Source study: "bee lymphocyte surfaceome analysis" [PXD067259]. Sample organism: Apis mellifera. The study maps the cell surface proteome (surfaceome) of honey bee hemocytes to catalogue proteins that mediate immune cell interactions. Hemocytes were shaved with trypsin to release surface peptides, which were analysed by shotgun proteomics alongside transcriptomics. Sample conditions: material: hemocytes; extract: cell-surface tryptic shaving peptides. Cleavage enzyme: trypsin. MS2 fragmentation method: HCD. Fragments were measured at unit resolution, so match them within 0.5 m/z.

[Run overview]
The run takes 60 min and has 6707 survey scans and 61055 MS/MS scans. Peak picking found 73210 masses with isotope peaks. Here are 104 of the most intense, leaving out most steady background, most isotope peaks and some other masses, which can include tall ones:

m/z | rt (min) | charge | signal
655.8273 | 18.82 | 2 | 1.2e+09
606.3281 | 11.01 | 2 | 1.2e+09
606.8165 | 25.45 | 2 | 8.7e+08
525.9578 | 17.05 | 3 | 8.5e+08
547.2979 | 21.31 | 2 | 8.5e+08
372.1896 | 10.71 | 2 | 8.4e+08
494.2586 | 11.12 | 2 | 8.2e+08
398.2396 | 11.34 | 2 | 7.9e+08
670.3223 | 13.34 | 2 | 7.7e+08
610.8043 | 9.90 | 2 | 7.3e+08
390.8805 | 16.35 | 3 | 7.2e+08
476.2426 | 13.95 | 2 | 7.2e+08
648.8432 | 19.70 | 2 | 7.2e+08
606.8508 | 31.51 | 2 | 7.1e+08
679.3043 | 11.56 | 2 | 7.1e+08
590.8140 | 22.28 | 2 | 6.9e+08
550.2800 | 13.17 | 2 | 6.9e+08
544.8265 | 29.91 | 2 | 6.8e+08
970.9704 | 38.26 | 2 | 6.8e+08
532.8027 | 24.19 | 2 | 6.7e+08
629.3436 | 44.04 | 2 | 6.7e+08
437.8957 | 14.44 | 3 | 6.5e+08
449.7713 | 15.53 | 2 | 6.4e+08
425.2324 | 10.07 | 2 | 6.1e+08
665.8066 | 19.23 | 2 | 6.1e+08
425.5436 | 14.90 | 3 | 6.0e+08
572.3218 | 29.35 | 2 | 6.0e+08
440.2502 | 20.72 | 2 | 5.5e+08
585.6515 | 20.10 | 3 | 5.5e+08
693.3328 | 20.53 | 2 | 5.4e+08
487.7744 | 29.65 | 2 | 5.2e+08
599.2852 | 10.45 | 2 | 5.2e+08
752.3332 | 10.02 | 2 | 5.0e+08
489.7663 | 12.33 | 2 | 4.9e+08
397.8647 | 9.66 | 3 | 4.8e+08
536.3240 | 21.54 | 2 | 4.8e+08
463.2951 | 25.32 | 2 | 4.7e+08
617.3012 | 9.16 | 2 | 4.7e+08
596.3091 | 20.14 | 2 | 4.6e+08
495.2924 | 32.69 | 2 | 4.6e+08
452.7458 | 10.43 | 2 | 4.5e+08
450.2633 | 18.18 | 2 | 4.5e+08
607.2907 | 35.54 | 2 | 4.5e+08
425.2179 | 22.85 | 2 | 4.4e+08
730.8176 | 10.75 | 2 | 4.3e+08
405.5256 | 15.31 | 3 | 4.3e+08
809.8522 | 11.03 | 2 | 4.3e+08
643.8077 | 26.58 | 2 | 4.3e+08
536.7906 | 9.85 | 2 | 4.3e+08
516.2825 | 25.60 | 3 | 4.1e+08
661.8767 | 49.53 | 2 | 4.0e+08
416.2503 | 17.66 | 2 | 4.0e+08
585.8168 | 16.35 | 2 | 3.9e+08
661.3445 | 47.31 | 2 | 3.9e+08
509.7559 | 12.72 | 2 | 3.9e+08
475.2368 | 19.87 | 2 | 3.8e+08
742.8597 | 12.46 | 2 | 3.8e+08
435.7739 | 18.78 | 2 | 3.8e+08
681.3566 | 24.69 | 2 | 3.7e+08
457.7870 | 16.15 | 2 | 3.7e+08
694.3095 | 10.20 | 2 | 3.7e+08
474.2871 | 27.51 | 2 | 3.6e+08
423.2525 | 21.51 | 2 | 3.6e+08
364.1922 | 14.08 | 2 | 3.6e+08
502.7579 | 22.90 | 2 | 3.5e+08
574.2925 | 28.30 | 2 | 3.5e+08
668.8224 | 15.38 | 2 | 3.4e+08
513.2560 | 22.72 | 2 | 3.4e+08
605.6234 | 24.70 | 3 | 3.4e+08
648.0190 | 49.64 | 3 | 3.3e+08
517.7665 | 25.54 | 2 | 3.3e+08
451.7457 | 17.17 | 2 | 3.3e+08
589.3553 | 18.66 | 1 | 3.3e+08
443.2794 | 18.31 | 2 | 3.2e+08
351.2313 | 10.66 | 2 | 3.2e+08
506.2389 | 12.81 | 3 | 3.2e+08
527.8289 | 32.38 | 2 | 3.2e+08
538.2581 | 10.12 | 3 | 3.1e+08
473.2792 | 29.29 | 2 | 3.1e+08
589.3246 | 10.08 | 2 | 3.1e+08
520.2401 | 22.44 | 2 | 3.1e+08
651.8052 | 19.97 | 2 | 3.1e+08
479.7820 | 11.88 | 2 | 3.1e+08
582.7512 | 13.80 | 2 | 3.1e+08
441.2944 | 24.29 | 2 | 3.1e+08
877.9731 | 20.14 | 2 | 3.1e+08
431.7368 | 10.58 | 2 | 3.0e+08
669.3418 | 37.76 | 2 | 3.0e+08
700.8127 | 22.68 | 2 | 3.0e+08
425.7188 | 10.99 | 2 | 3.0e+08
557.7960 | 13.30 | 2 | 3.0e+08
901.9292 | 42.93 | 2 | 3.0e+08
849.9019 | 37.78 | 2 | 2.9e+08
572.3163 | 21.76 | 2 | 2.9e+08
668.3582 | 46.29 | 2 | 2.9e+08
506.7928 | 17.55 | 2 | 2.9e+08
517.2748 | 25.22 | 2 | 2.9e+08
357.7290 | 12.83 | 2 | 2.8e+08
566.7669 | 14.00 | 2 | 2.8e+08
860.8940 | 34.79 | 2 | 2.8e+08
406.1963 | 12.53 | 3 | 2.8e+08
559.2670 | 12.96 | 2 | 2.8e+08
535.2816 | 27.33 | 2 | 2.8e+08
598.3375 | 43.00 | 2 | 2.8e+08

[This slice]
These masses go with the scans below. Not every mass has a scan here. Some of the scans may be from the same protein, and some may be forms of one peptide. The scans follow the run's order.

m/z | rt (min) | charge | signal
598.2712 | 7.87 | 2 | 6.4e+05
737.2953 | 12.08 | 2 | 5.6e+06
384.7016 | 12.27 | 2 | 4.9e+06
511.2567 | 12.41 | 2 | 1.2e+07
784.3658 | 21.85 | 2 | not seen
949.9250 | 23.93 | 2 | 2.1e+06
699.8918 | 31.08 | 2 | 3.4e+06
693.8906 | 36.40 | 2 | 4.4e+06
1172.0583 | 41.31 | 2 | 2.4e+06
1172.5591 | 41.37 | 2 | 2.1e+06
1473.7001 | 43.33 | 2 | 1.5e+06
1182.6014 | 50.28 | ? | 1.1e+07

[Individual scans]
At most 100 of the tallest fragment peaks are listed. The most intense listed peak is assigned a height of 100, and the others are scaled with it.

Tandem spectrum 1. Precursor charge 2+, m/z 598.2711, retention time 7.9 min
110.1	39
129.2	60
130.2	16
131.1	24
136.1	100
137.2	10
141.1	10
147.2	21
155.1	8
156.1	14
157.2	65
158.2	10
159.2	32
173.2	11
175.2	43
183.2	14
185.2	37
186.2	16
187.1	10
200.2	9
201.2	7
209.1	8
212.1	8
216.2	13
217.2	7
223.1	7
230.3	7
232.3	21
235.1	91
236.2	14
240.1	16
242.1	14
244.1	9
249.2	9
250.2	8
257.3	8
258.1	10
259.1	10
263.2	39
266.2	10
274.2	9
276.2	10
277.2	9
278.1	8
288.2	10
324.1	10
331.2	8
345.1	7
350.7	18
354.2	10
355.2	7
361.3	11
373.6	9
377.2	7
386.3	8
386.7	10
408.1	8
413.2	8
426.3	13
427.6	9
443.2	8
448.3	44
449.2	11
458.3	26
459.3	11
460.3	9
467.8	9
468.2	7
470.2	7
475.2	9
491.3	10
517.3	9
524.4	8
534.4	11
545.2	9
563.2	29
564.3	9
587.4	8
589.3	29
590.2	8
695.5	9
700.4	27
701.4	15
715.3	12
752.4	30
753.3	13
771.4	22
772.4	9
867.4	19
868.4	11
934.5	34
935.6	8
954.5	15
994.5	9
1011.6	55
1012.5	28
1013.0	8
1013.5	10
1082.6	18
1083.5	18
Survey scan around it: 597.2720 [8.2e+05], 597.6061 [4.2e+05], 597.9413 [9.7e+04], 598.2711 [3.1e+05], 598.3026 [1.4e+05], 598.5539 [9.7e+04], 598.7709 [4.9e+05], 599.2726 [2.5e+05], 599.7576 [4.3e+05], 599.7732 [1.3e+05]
Ion assignments: 175.2 [y1 +R]; 232.3 [y2 +G]; 361.3 [y3 +E]; 475.2 [y4 +N]; 752.4 [y6 +YN]; 867.4 [y7 +D]; 954.5 [y8 +S]; 1011.6 [y9 +G]; 1082.6 [y10 +A]; 185.2 [b2 +LA]; 242.1 [b3 +G]; 994.5 [y9-17]; 426.3 [b5-18]; 157.2 [a2 or y1-18]; 136.1 [Imm-Y]; 753.3 [y6+i]; 868.4 [y7+i]; 1012.5 [y9+i]
Best hit: LAGSDYNNEGR
ID confidence: firm, 99%
Source protein: limulus clotting factor C (LOC724971, A0A7M7L405)

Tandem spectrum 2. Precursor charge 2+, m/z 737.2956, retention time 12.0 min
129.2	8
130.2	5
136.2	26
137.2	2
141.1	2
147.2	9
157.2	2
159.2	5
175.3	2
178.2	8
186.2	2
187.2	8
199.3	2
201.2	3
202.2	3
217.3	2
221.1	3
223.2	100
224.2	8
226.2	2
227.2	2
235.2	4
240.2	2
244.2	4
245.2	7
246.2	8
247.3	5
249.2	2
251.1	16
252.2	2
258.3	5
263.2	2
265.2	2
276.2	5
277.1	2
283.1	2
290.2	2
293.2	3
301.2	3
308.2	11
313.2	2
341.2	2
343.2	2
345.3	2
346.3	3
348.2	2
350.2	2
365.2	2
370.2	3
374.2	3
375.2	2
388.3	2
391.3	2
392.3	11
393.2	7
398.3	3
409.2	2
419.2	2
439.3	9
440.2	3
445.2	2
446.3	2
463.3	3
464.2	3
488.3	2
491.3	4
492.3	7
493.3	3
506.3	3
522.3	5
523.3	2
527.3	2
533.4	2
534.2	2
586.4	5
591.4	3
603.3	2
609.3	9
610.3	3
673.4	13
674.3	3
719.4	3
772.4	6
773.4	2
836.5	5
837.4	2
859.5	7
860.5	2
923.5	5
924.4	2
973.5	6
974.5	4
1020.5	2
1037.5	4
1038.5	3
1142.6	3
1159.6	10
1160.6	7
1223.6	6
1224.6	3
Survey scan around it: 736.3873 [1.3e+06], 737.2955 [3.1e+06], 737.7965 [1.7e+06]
Ion assignments: none
Best hit: unidentified

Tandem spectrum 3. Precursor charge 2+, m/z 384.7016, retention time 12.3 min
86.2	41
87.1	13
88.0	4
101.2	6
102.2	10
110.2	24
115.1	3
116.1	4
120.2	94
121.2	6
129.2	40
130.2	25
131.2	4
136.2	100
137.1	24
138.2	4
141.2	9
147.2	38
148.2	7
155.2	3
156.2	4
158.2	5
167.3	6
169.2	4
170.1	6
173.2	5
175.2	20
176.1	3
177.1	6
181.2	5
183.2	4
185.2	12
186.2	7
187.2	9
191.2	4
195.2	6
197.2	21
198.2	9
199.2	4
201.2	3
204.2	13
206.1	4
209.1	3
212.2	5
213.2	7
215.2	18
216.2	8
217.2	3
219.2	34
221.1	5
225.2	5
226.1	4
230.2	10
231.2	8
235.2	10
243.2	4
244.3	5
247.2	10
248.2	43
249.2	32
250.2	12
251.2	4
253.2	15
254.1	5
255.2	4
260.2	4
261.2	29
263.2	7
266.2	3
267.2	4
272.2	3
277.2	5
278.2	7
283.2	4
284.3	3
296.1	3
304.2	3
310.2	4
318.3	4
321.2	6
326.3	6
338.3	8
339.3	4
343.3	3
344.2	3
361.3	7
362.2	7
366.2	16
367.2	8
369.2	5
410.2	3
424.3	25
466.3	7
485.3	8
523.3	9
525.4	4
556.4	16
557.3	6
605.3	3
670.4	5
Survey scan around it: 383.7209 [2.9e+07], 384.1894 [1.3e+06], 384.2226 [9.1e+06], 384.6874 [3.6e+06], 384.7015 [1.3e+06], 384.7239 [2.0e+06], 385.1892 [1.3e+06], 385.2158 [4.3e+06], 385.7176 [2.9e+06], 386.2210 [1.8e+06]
Ion assignments: none
Best hit: not identified

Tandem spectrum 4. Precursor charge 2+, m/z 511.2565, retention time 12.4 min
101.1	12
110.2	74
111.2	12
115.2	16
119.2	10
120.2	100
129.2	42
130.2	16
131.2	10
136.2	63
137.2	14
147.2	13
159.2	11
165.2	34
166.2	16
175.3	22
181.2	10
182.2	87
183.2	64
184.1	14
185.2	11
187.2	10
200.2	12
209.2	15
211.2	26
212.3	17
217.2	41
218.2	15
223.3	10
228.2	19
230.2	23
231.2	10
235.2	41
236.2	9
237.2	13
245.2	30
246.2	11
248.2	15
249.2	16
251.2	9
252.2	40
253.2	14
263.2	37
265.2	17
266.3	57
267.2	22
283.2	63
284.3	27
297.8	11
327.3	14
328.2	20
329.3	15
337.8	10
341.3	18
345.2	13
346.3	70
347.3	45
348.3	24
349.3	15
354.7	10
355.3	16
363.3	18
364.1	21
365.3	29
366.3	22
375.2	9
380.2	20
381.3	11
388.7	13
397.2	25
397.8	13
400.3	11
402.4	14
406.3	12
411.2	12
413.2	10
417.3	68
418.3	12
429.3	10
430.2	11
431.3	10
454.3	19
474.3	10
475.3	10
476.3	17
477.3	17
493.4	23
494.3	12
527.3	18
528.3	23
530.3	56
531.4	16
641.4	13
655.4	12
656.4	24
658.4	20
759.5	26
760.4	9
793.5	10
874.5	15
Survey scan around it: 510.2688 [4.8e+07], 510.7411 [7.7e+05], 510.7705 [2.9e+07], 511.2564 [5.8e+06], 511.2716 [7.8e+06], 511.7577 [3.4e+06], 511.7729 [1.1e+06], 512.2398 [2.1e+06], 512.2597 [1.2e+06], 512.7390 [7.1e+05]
Ion assignments: 175.3 [y1 +R]; 346.3 [y3 +GN]; 417.3 [y4 +A]; 530.3 [y5 +I]; 658.4 [y6 +Q]; 759.5 [y7 +T]; 874.5 [y8 +D]; 263.2 [b2 +FD]; 364.1 [b3 +T]; 641.4 [y6-17]; 245.2 [b2-18]; 474.3 [b4-18]; 235.2 [a2]; 418.3 [y4+i]; 531.4 [y5+i]; 760.4 [y7+i]
Best hit: FDTQIAGNR
ID confidence: firm, 99%
Source protein: limulus clotting factor C (LOC724971, A0A7M7L405)

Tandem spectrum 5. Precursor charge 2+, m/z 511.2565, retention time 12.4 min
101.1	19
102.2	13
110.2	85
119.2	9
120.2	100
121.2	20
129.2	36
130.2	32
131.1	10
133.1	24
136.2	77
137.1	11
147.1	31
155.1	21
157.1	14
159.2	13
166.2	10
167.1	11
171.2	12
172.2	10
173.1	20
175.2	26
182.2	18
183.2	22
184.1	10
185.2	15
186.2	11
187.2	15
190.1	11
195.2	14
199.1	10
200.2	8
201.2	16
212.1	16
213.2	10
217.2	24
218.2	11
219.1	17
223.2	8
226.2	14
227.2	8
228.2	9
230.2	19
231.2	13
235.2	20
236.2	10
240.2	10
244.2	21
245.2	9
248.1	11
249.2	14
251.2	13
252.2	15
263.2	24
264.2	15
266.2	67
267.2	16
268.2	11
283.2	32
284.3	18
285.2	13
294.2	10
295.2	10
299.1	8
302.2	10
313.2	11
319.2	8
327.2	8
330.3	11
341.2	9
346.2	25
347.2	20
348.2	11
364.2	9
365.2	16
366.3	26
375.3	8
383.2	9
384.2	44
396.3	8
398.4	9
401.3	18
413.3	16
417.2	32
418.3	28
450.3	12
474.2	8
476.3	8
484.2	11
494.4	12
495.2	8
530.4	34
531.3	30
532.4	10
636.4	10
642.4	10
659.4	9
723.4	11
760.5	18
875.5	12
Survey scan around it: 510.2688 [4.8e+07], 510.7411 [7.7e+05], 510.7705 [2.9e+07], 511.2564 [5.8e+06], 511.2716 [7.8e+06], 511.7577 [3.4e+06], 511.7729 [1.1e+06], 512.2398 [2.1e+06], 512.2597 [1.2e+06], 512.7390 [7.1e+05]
The same precursor as scan 4 and at about the same time. Shared peaks include that scan's b2, b3, y1, y4 and y5.
Ion assignments: 175.2 [y1 +R]; 417.2 [y4 +AGN]; 530.4 [y5 +I]; 263.2 [b2 +FD]; 364.2 [b3 +T]; 157.1 [y1-18]; 474.2 [b4-18]; 659.4 [b6-17]; 235.2 [a2]; 346.2 [y3 or b3-18]
Best hit: FDTQIAGNR
ID confidence: good, 90%
Source protein: limulus clotting factor C (LOC724971, A0A7M7L405)

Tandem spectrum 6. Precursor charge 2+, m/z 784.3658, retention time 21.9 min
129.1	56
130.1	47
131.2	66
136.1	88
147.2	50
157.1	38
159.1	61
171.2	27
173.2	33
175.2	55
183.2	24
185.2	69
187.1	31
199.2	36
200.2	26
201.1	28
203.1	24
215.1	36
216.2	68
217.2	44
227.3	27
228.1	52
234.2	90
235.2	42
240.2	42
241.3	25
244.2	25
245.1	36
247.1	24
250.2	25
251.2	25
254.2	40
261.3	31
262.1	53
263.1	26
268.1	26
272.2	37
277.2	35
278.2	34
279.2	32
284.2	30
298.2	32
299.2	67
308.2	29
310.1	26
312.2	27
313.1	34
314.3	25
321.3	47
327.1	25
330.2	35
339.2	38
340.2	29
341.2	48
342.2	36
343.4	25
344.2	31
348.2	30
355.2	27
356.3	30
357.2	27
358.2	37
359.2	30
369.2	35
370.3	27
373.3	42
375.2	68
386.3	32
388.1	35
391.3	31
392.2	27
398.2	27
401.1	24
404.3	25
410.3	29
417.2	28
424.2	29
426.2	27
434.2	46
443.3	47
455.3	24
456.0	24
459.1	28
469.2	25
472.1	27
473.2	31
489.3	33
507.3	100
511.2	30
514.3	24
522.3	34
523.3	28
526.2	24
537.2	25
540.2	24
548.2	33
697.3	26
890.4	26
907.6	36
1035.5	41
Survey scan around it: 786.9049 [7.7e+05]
Ion assignments: 147.2 [y1 +K]; 234.2 [y2 +S]; 321.3 [y3 +S]; 434.2 [y4 +L]; 548.2 [y5 +N]; 1035.5 [y9]; 159.1 [b2 +SA]; 272.2 [b3 +I]; 386.3 [b4 +N]; 129.1 [y1-18]; 254.2 [b3-18]; 369.2 [b4-17]; 131.2 [a2]; 244.2 [a3]
Best hit: SAINFEQDDNLSSK
ID confidence: firm, 99%
Source protein: limulus clotting factor C (LOC724971, A0A7M7L405)

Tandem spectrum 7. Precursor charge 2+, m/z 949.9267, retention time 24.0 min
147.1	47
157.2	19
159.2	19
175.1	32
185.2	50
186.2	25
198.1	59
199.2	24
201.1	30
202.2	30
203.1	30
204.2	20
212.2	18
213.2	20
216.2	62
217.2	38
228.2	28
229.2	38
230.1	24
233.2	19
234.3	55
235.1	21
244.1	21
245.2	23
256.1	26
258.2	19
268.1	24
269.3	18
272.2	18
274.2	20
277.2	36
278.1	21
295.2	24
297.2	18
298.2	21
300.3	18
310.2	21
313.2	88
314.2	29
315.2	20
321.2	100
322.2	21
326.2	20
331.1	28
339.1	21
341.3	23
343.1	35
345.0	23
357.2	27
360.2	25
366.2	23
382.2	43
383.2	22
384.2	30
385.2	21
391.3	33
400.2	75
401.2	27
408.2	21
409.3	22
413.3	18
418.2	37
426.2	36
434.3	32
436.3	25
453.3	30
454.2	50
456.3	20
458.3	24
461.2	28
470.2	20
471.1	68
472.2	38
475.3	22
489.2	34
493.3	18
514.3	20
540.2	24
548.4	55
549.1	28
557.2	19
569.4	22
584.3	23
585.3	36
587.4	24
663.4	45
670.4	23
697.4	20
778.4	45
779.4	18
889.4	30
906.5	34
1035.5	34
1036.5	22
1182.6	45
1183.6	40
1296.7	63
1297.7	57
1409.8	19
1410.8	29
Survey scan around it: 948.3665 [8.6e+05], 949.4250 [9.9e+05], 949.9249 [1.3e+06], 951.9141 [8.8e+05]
Ion assignments: 147.1 [y1 +K]; 234.3 [y2 +S]; 321.2 [y3 +S]; 434.3 [y4 +L]; 548.4 [y5 +N]; 663.4 [y6 +D]; 778.4 [y7 +D]; 906.5 [y8 +Q]; 1035.5 [y9 +E]; 1182.6 [y10 +F]; 1296.7 [y11 +N]; 1409.8 [y12 +I]; 203.1 [b2 +DS]; 331.1 [b3 +Q]; 418.2 [b4 +S]; 489.2 [b5 +A]; 889.4 [y8-17]; 185.2 [b2-18]; 313.2 [b3-18]; 400.2 [b4-18]; 471.1 [b5-18]; 584.3 [b6-18]; 585.3 [b6-17]; 175.1 [a2]; 461.2 [a5]; 779.4 [y7+i]; 1036.5 [y9+i]; 1183.6 [y10+i]; 1297.7 [y11+i]
Best hit: DSQSAINFEQDDNLSSK as its M+1 isotope
ID confidence: firm, 99%
Source protein: limulus clotting factor C (LOC724971, A0A7M7L405)

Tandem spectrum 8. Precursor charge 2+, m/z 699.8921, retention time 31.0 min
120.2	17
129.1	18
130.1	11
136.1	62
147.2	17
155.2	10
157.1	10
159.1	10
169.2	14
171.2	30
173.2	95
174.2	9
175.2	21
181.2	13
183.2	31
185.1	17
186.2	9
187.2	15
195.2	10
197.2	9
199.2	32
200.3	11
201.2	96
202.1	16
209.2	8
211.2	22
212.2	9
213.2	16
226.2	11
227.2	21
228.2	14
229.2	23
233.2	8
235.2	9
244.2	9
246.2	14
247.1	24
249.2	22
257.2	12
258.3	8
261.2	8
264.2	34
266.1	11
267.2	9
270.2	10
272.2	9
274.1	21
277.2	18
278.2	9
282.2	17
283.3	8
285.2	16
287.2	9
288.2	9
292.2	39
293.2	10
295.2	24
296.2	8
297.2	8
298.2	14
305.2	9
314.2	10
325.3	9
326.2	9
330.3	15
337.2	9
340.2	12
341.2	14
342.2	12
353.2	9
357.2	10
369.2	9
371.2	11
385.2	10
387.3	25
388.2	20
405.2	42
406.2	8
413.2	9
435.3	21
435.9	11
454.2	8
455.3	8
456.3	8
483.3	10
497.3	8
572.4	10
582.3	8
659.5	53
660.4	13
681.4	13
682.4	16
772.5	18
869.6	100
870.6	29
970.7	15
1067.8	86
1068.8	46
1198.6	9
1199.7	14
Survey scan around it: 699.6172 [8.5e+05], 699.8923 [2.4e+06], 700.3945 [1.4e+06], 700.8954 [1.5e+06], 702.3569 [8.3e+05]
Ion assignments: 175.2 [y1 +R]; 288.2 [y2 +I]; 387.3 [y3 +V]; 572.4 [y5 +GQ]; 659.5 [y6 +S]; 330.3 [y6^2]; 772.5 [y7 +I]; 869.6 [y8 +P]; 435.3 [y8^2]; 970.7 [y9 +T]; 1067.8 [y10 +P]; 1198.6 [y11 +M]; 201.2 [b2 +TV]; 270.2 [y2-18]; 497.3 [y4-18]; 183.2 [b2-18]; 314.2 [b3-18]; 173.2 [a2]; 660.4 [y6+i]; 870.6 [y8+i]; 1068.8 [y10+i]
Best hit: TVMPTPISGQVIR
ID confidence: firm, 99%
Source protein: limulus clotting factor C (LOC724971, A0A7M7L405)

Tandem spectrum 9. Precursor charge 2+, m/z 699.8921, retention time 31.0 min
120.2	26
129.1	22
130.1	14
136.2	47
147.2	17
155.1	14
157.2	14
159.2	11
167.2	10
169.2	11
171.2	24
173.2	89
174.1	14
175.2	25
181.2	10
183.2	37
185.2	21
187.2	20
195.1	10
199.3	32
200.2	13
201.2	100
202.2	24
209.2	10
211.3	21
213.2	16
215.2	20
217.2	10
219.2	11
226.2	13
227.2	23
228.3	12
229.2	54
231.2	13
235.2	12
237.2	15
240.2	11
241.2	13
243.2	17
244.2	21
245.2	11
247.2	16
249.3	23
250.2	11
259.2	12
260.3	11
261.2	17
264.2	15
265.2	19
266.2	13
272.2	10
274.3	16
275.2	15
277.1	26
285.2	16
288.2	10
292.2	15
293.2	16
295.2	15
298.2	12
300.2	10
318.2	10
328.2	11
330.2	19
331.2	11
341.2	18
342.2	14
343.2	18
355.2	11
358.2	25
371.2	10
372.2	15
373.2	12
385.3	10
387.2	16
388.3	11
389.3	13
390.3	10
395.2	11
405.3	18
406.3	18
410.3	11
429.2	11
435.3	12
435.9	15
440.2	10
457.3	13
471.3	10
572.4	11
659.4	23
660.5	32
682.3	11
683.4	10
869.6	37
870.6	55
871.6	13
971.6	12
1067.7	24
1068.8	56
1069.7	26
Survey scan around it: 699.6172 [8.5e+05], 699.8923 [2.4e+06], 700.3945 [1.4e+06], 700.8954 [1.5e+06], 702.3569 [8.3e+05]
Same precursor as scan 8 and at about the same time. Shared peaks include scan 8's b2, y1, y2, y5, y6, y8 and y10.
Ion assignments: 175.2 [y1 +R]; 288.2 [y2 +I]; 572.4 [y5 +GQV]; 659.4 [y6 +S]; 869.6 [y8 +PI]; 1067.7 [y10 +PT]; 201.2 [b2 +TV]; 429.2 [b4 +MP]; 157.2 [y1-18]; 183.2 [b2-18]; 173.2 [a2]
Best hit: TVMPTPISGQVIR
ID confidence: firm, 99%
Source protein: limulus clotting factor C (LOC724971, A0A7M7L405)

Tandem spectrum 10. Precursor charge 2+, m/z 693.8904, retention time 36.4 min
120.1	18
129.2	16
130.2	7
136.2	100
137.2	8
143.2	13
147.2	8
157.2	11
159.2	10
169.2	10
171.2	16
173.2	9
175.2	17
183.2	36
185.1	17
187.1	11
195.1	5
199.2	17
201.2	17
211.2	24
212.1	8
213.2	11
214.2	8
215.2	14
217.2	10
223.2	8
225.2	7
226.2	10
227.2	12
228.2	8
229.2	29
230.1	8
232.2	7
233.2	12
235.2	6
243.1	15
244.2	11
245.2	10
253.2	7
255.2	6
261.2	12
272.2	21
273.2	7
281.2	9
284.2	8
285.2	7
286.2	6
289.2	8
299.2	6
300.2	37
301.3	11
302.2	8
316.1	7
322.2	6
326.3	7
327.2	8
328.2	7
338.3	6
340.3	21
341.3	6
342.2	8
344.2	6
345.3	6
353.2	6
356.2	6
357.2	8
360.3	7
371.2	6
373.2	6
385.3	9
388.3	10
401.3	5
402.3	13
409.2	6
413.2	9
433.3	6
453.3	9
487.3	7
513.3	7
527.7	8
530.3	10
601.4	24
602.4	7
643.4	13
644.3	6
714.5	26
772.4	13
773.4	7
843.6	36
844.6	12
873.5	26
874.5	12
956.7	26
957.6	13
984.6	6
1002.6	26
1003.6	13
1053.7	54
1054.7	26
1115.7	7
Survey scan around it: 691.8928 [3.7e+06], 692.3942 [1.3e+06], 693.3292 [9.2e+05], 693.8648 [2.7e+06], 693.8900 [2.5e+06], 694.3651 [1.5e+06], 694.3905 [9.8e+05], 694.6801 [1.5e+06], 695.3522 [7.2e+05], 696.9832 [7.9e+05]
Ion assignments: 175.2 [y1 +R]; 289.2 [y2 +N]; 388.3 [y3 +V]; 487.3 [y4 +V]; 601.4 [y5 +N]; 714.5 [y6 +I]; 843.6 [y7 +E]; 956.7 [y8 +L]; 1053.7 [y9 +P]; 171.2 [b2 +VA]; 157.2 [y1-18]; 272.2 [y2-17]; 371.2 [y3-17]; 316.1 [b3-18]; 413.2 [b4-18]; 143.2 [a2]; 136.2 [Imm-Y]; 602.4 [y5+i]; 844.6 [y7+i]; 957.6 [y8+i]; 1054.7 [y9+i]
Best hit: VAYPLEINVVNR
ID confidence: firm, 99%
Source protein: limulus clotting factor C (LOC724971, A0A7M7L405)

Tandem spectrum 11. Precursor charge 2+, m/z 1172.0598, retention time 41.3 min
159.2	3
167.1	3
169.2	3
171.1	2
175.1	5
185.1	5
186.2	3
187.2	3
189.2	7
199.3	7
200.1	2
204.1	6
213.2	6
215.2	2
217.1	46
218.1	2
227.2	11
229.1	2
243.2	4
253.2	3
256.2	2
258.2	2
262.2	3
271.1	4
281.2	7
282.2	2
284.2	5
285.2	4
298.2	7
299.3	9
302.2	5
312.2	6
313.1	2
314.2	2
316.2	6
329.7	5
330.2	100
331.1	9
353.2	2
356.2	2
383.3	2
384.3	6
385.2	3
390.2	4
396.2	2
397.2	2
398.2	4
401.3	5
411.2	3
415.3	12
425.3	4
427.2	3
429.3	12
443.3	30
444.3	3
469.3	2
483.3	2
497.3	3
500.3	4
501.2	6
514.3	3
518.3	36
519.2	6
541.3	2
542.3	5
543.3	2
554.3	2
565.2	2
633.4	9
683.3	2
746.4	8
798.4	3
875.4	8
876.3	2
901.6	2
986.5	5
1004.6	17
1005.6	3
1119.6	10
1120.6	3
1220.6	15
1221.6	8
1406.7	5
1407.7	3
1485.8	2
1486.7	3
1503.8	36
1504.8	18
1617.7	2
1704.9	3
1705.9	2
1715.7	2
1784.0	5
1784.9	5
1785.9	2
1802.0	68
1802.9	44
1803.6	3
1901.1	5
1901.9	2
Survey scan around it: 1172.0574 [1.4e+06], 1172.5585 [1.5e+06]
Ion assignments: 175.1 [y1 +R]; 262.2 [y2 +S]; 390.2 [y3 +Q]; 518.3 [y4 +Q]; 633.4 [y5 +D]; 746.4 [y6 +I]; 875.4 [y7 +E]; 1004.6 [y8 +E]; 1119.6 [y9 +D]; 1220.6 [y10 +T]; 1406.7 [y11 +W]; 1503.8 [y12 +P]; 1617.7 [y13 +N]; 1704.9 [y14 +S]; 1802.0 [y15 +P]; 901.6 [y15^2]; 1901.1 [y16 +V]; 217.1 [b2 +SE]; 330.2 [b3 +I]; 443.3 [b4 +I]; 542.3 [b5 +V]; 500.3 [y4-18]; 501.2 [y4-17]; 986.5 [y8-18]; 1485.8 [y12-18]; 1486.7 [y12-17]; 199.3 [b2-18]; 312.2 [b3-18]; 425.3 [b4-18]; 189.2 [a2]; 302.2 [a3]; 415.3 [a4]; 159.2 [Imm-W]; 444.3 [b4+i]; 519.2 [y4+i]; 543.3 [b5+i]; 876.3 [y7+i]; 1005.6 [y8+i]; 1120.6 [y9+i]; 1221.6 [y10+i]; 1407.7 [y11+i]; 1504.8 [y12+i]; 1705.9 [y14+i]; 1802.9 [y15+i]; 1901.9 [y16+i]
Best hit: SEIIVPSNPWTDEEIDQQSR
ID confidence: firm, 99%
Source protein: limulus clotting factor C (LOC724971, A0A7M7L405)

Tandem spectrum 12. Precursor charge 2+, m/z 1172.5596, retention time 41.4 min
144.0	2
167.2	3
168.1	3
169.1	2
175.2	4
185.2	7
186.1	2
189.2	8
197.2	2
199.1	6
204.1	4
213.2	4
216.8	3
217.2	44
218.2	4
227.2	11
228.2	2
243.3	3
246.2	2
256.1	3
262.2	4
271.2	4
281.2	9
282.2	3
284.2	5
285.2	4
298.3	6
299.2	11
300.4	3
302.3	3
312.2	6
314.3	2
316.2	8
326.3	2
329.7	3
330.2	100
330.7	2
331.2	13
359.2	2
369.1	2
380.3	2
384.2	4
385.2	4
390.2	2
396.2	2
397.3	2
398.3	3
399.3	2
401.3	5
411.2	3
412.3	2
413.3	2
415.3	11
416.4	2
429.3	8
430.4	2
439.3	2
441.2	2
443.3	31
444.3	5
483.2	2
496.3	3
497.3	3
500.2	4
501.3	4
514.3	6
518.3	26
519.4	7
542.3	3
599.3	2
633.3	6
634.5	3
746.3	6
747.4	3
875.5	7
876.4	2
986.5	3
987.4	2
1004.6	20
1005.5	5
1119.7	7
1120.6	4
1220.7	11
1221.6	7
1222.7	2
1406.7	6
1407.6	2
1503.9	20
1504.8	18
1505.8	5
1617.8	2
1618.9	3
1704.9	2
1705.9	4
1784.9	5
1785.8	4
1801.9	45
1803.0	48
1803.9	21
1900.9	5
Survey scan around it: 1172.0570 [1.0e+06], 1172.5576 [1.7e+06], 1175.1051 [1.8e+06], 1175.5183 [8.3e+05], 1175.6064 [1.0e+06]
Ion assignments: 175.2 [y1 +R]; 262.2 [y2 +S]; 390.2 [y3 +Q]; 518.3 [y4 +Q]; 633.3 [y5 +D]; 746.3 [y6 +I]; 875.5 [y7 +E]; 1004.6 [y8 +E]; 1119.7 [y9 +D]; 1220.7 [y10 +T]; 1406.7 [y11 +W]; 1503.9 [y12 +P]; 1617.8 [y13 +N]; 1704.9 [y14 +S]; 1801.9 [y15 +P]; 1900.9 [y16 +V]; 217.2 [b2 +SE]; 330.2 [b3 +I]; 443.3 [b4 +I]; 542.3 [b5 +V]; 500.2 [y4-18]; 986.5 [y8-18]; 1784.9 [y15-17]; 199.1 [b2-18]; 312.2 [b3-18]; 189.2 [a2]; 302.3 [a3]; 415.3 [a4]; 514.3 [a5]; 444.3 [b4+i]; 519.4 [y4+i]; 634.5 [y5+i]; 747.4 [y6+i]; 876.4 [y7+i]; 1005.5 [y8+i]; 1120.6 [y9+i]; 1221.6 [y10+i]; 1407.6 [y11+i]; 1504.8 [y12+i]; 1785.8 [y15-17+i]; 1803.0 [y15+i]
Best hit: SEIIVPSNPWTDEEIDQQSR as its M+1 isotope
ID confidence: firm, 99%
Source protein: limulus clotting factor C (LOC724971, A0A7M7L405)

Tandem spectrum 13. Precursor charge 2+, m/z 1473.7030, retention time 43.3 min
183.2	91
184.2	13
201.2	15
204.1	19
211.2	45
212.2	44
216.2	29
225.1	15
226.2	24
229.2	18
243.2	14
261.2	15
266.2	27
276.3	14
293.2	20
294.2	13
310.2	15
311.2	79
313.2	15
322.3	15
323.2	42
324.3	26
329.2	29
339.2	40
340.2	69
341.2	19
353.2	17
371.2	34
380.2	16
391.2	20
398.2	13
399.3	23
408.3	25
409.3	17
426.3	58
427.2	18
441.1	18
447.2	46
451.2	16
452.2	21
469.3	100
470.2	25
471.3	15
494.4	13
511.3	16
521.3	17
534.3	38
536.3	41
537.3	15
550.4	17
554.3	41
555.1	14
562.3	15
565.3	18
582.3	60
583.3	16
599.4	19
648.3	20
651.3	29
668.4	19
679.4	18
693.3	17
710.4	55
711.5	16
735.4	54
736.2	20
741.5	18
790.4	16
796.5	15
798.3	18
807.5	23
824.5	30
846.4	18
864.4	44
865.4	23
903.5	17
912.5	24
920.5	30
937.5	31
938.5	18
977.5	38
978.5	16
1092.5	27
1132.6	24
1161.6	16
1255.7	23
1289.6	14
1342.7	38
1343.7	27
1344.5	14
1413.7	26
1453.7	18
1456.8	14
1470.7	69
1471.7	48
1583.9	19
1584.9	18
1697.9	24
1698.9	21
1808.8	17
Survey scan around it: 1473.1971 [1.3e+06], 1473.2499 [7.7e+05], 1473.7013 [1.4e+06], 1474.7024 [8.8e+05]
Ion assignments: none
Best hit: not identified

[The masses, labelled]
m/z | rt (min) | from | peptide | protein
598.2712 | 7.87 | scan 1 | LAGSDYNNEGR | limulus clotting factor C (A0A7M7L405)
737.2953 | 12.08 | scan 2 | unlabelled | -
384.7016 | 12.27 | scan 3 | unlabelled | -
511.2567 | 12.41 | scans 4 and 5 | FDTQIAGNR | limulus clotting factor C (A0A7M7L405)
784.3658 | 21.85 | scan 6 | SAINFEQDDNLSSK | limulus clotting factor C (A0A7M7L405)
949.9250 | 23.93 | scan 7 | DSQSAINFEQDDNLSSK as its M+1 isotope | limulus clotting factor C (A0A7M7L405)
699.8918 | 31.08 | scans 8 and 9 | TVMPTPISGQVIR | limulus clotting factor C (A0A7M7L405)
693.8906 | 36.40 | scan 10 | VAYPLEINVVNR | limulus clotting factor C (A0A7M7L405)
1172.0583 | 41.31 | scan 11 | SEIIVPSNPWTDEEIDQQSR | limulus clotting factor C (A0A7M7L405)
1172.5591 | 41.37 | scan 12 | SEIIVPSNPWTDEEIDQQSR as its M+1 isotope | limulus clotting factor C (A0A7M7L405)
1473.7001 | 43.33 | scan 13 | unlabelled | -
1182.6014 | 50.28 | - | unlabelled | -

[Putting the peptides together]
- Scans 1, 4, 5, 6, 7, 8, 9, 10, 11 and 12: 7 peptides of limulus clotting factor C (LOC724971, A0A7M7L405). These scans cover residues 105-121, 551-570, 711-719, 1191-1203, 1504-1515 and 1732-1742 of its 2290 residues.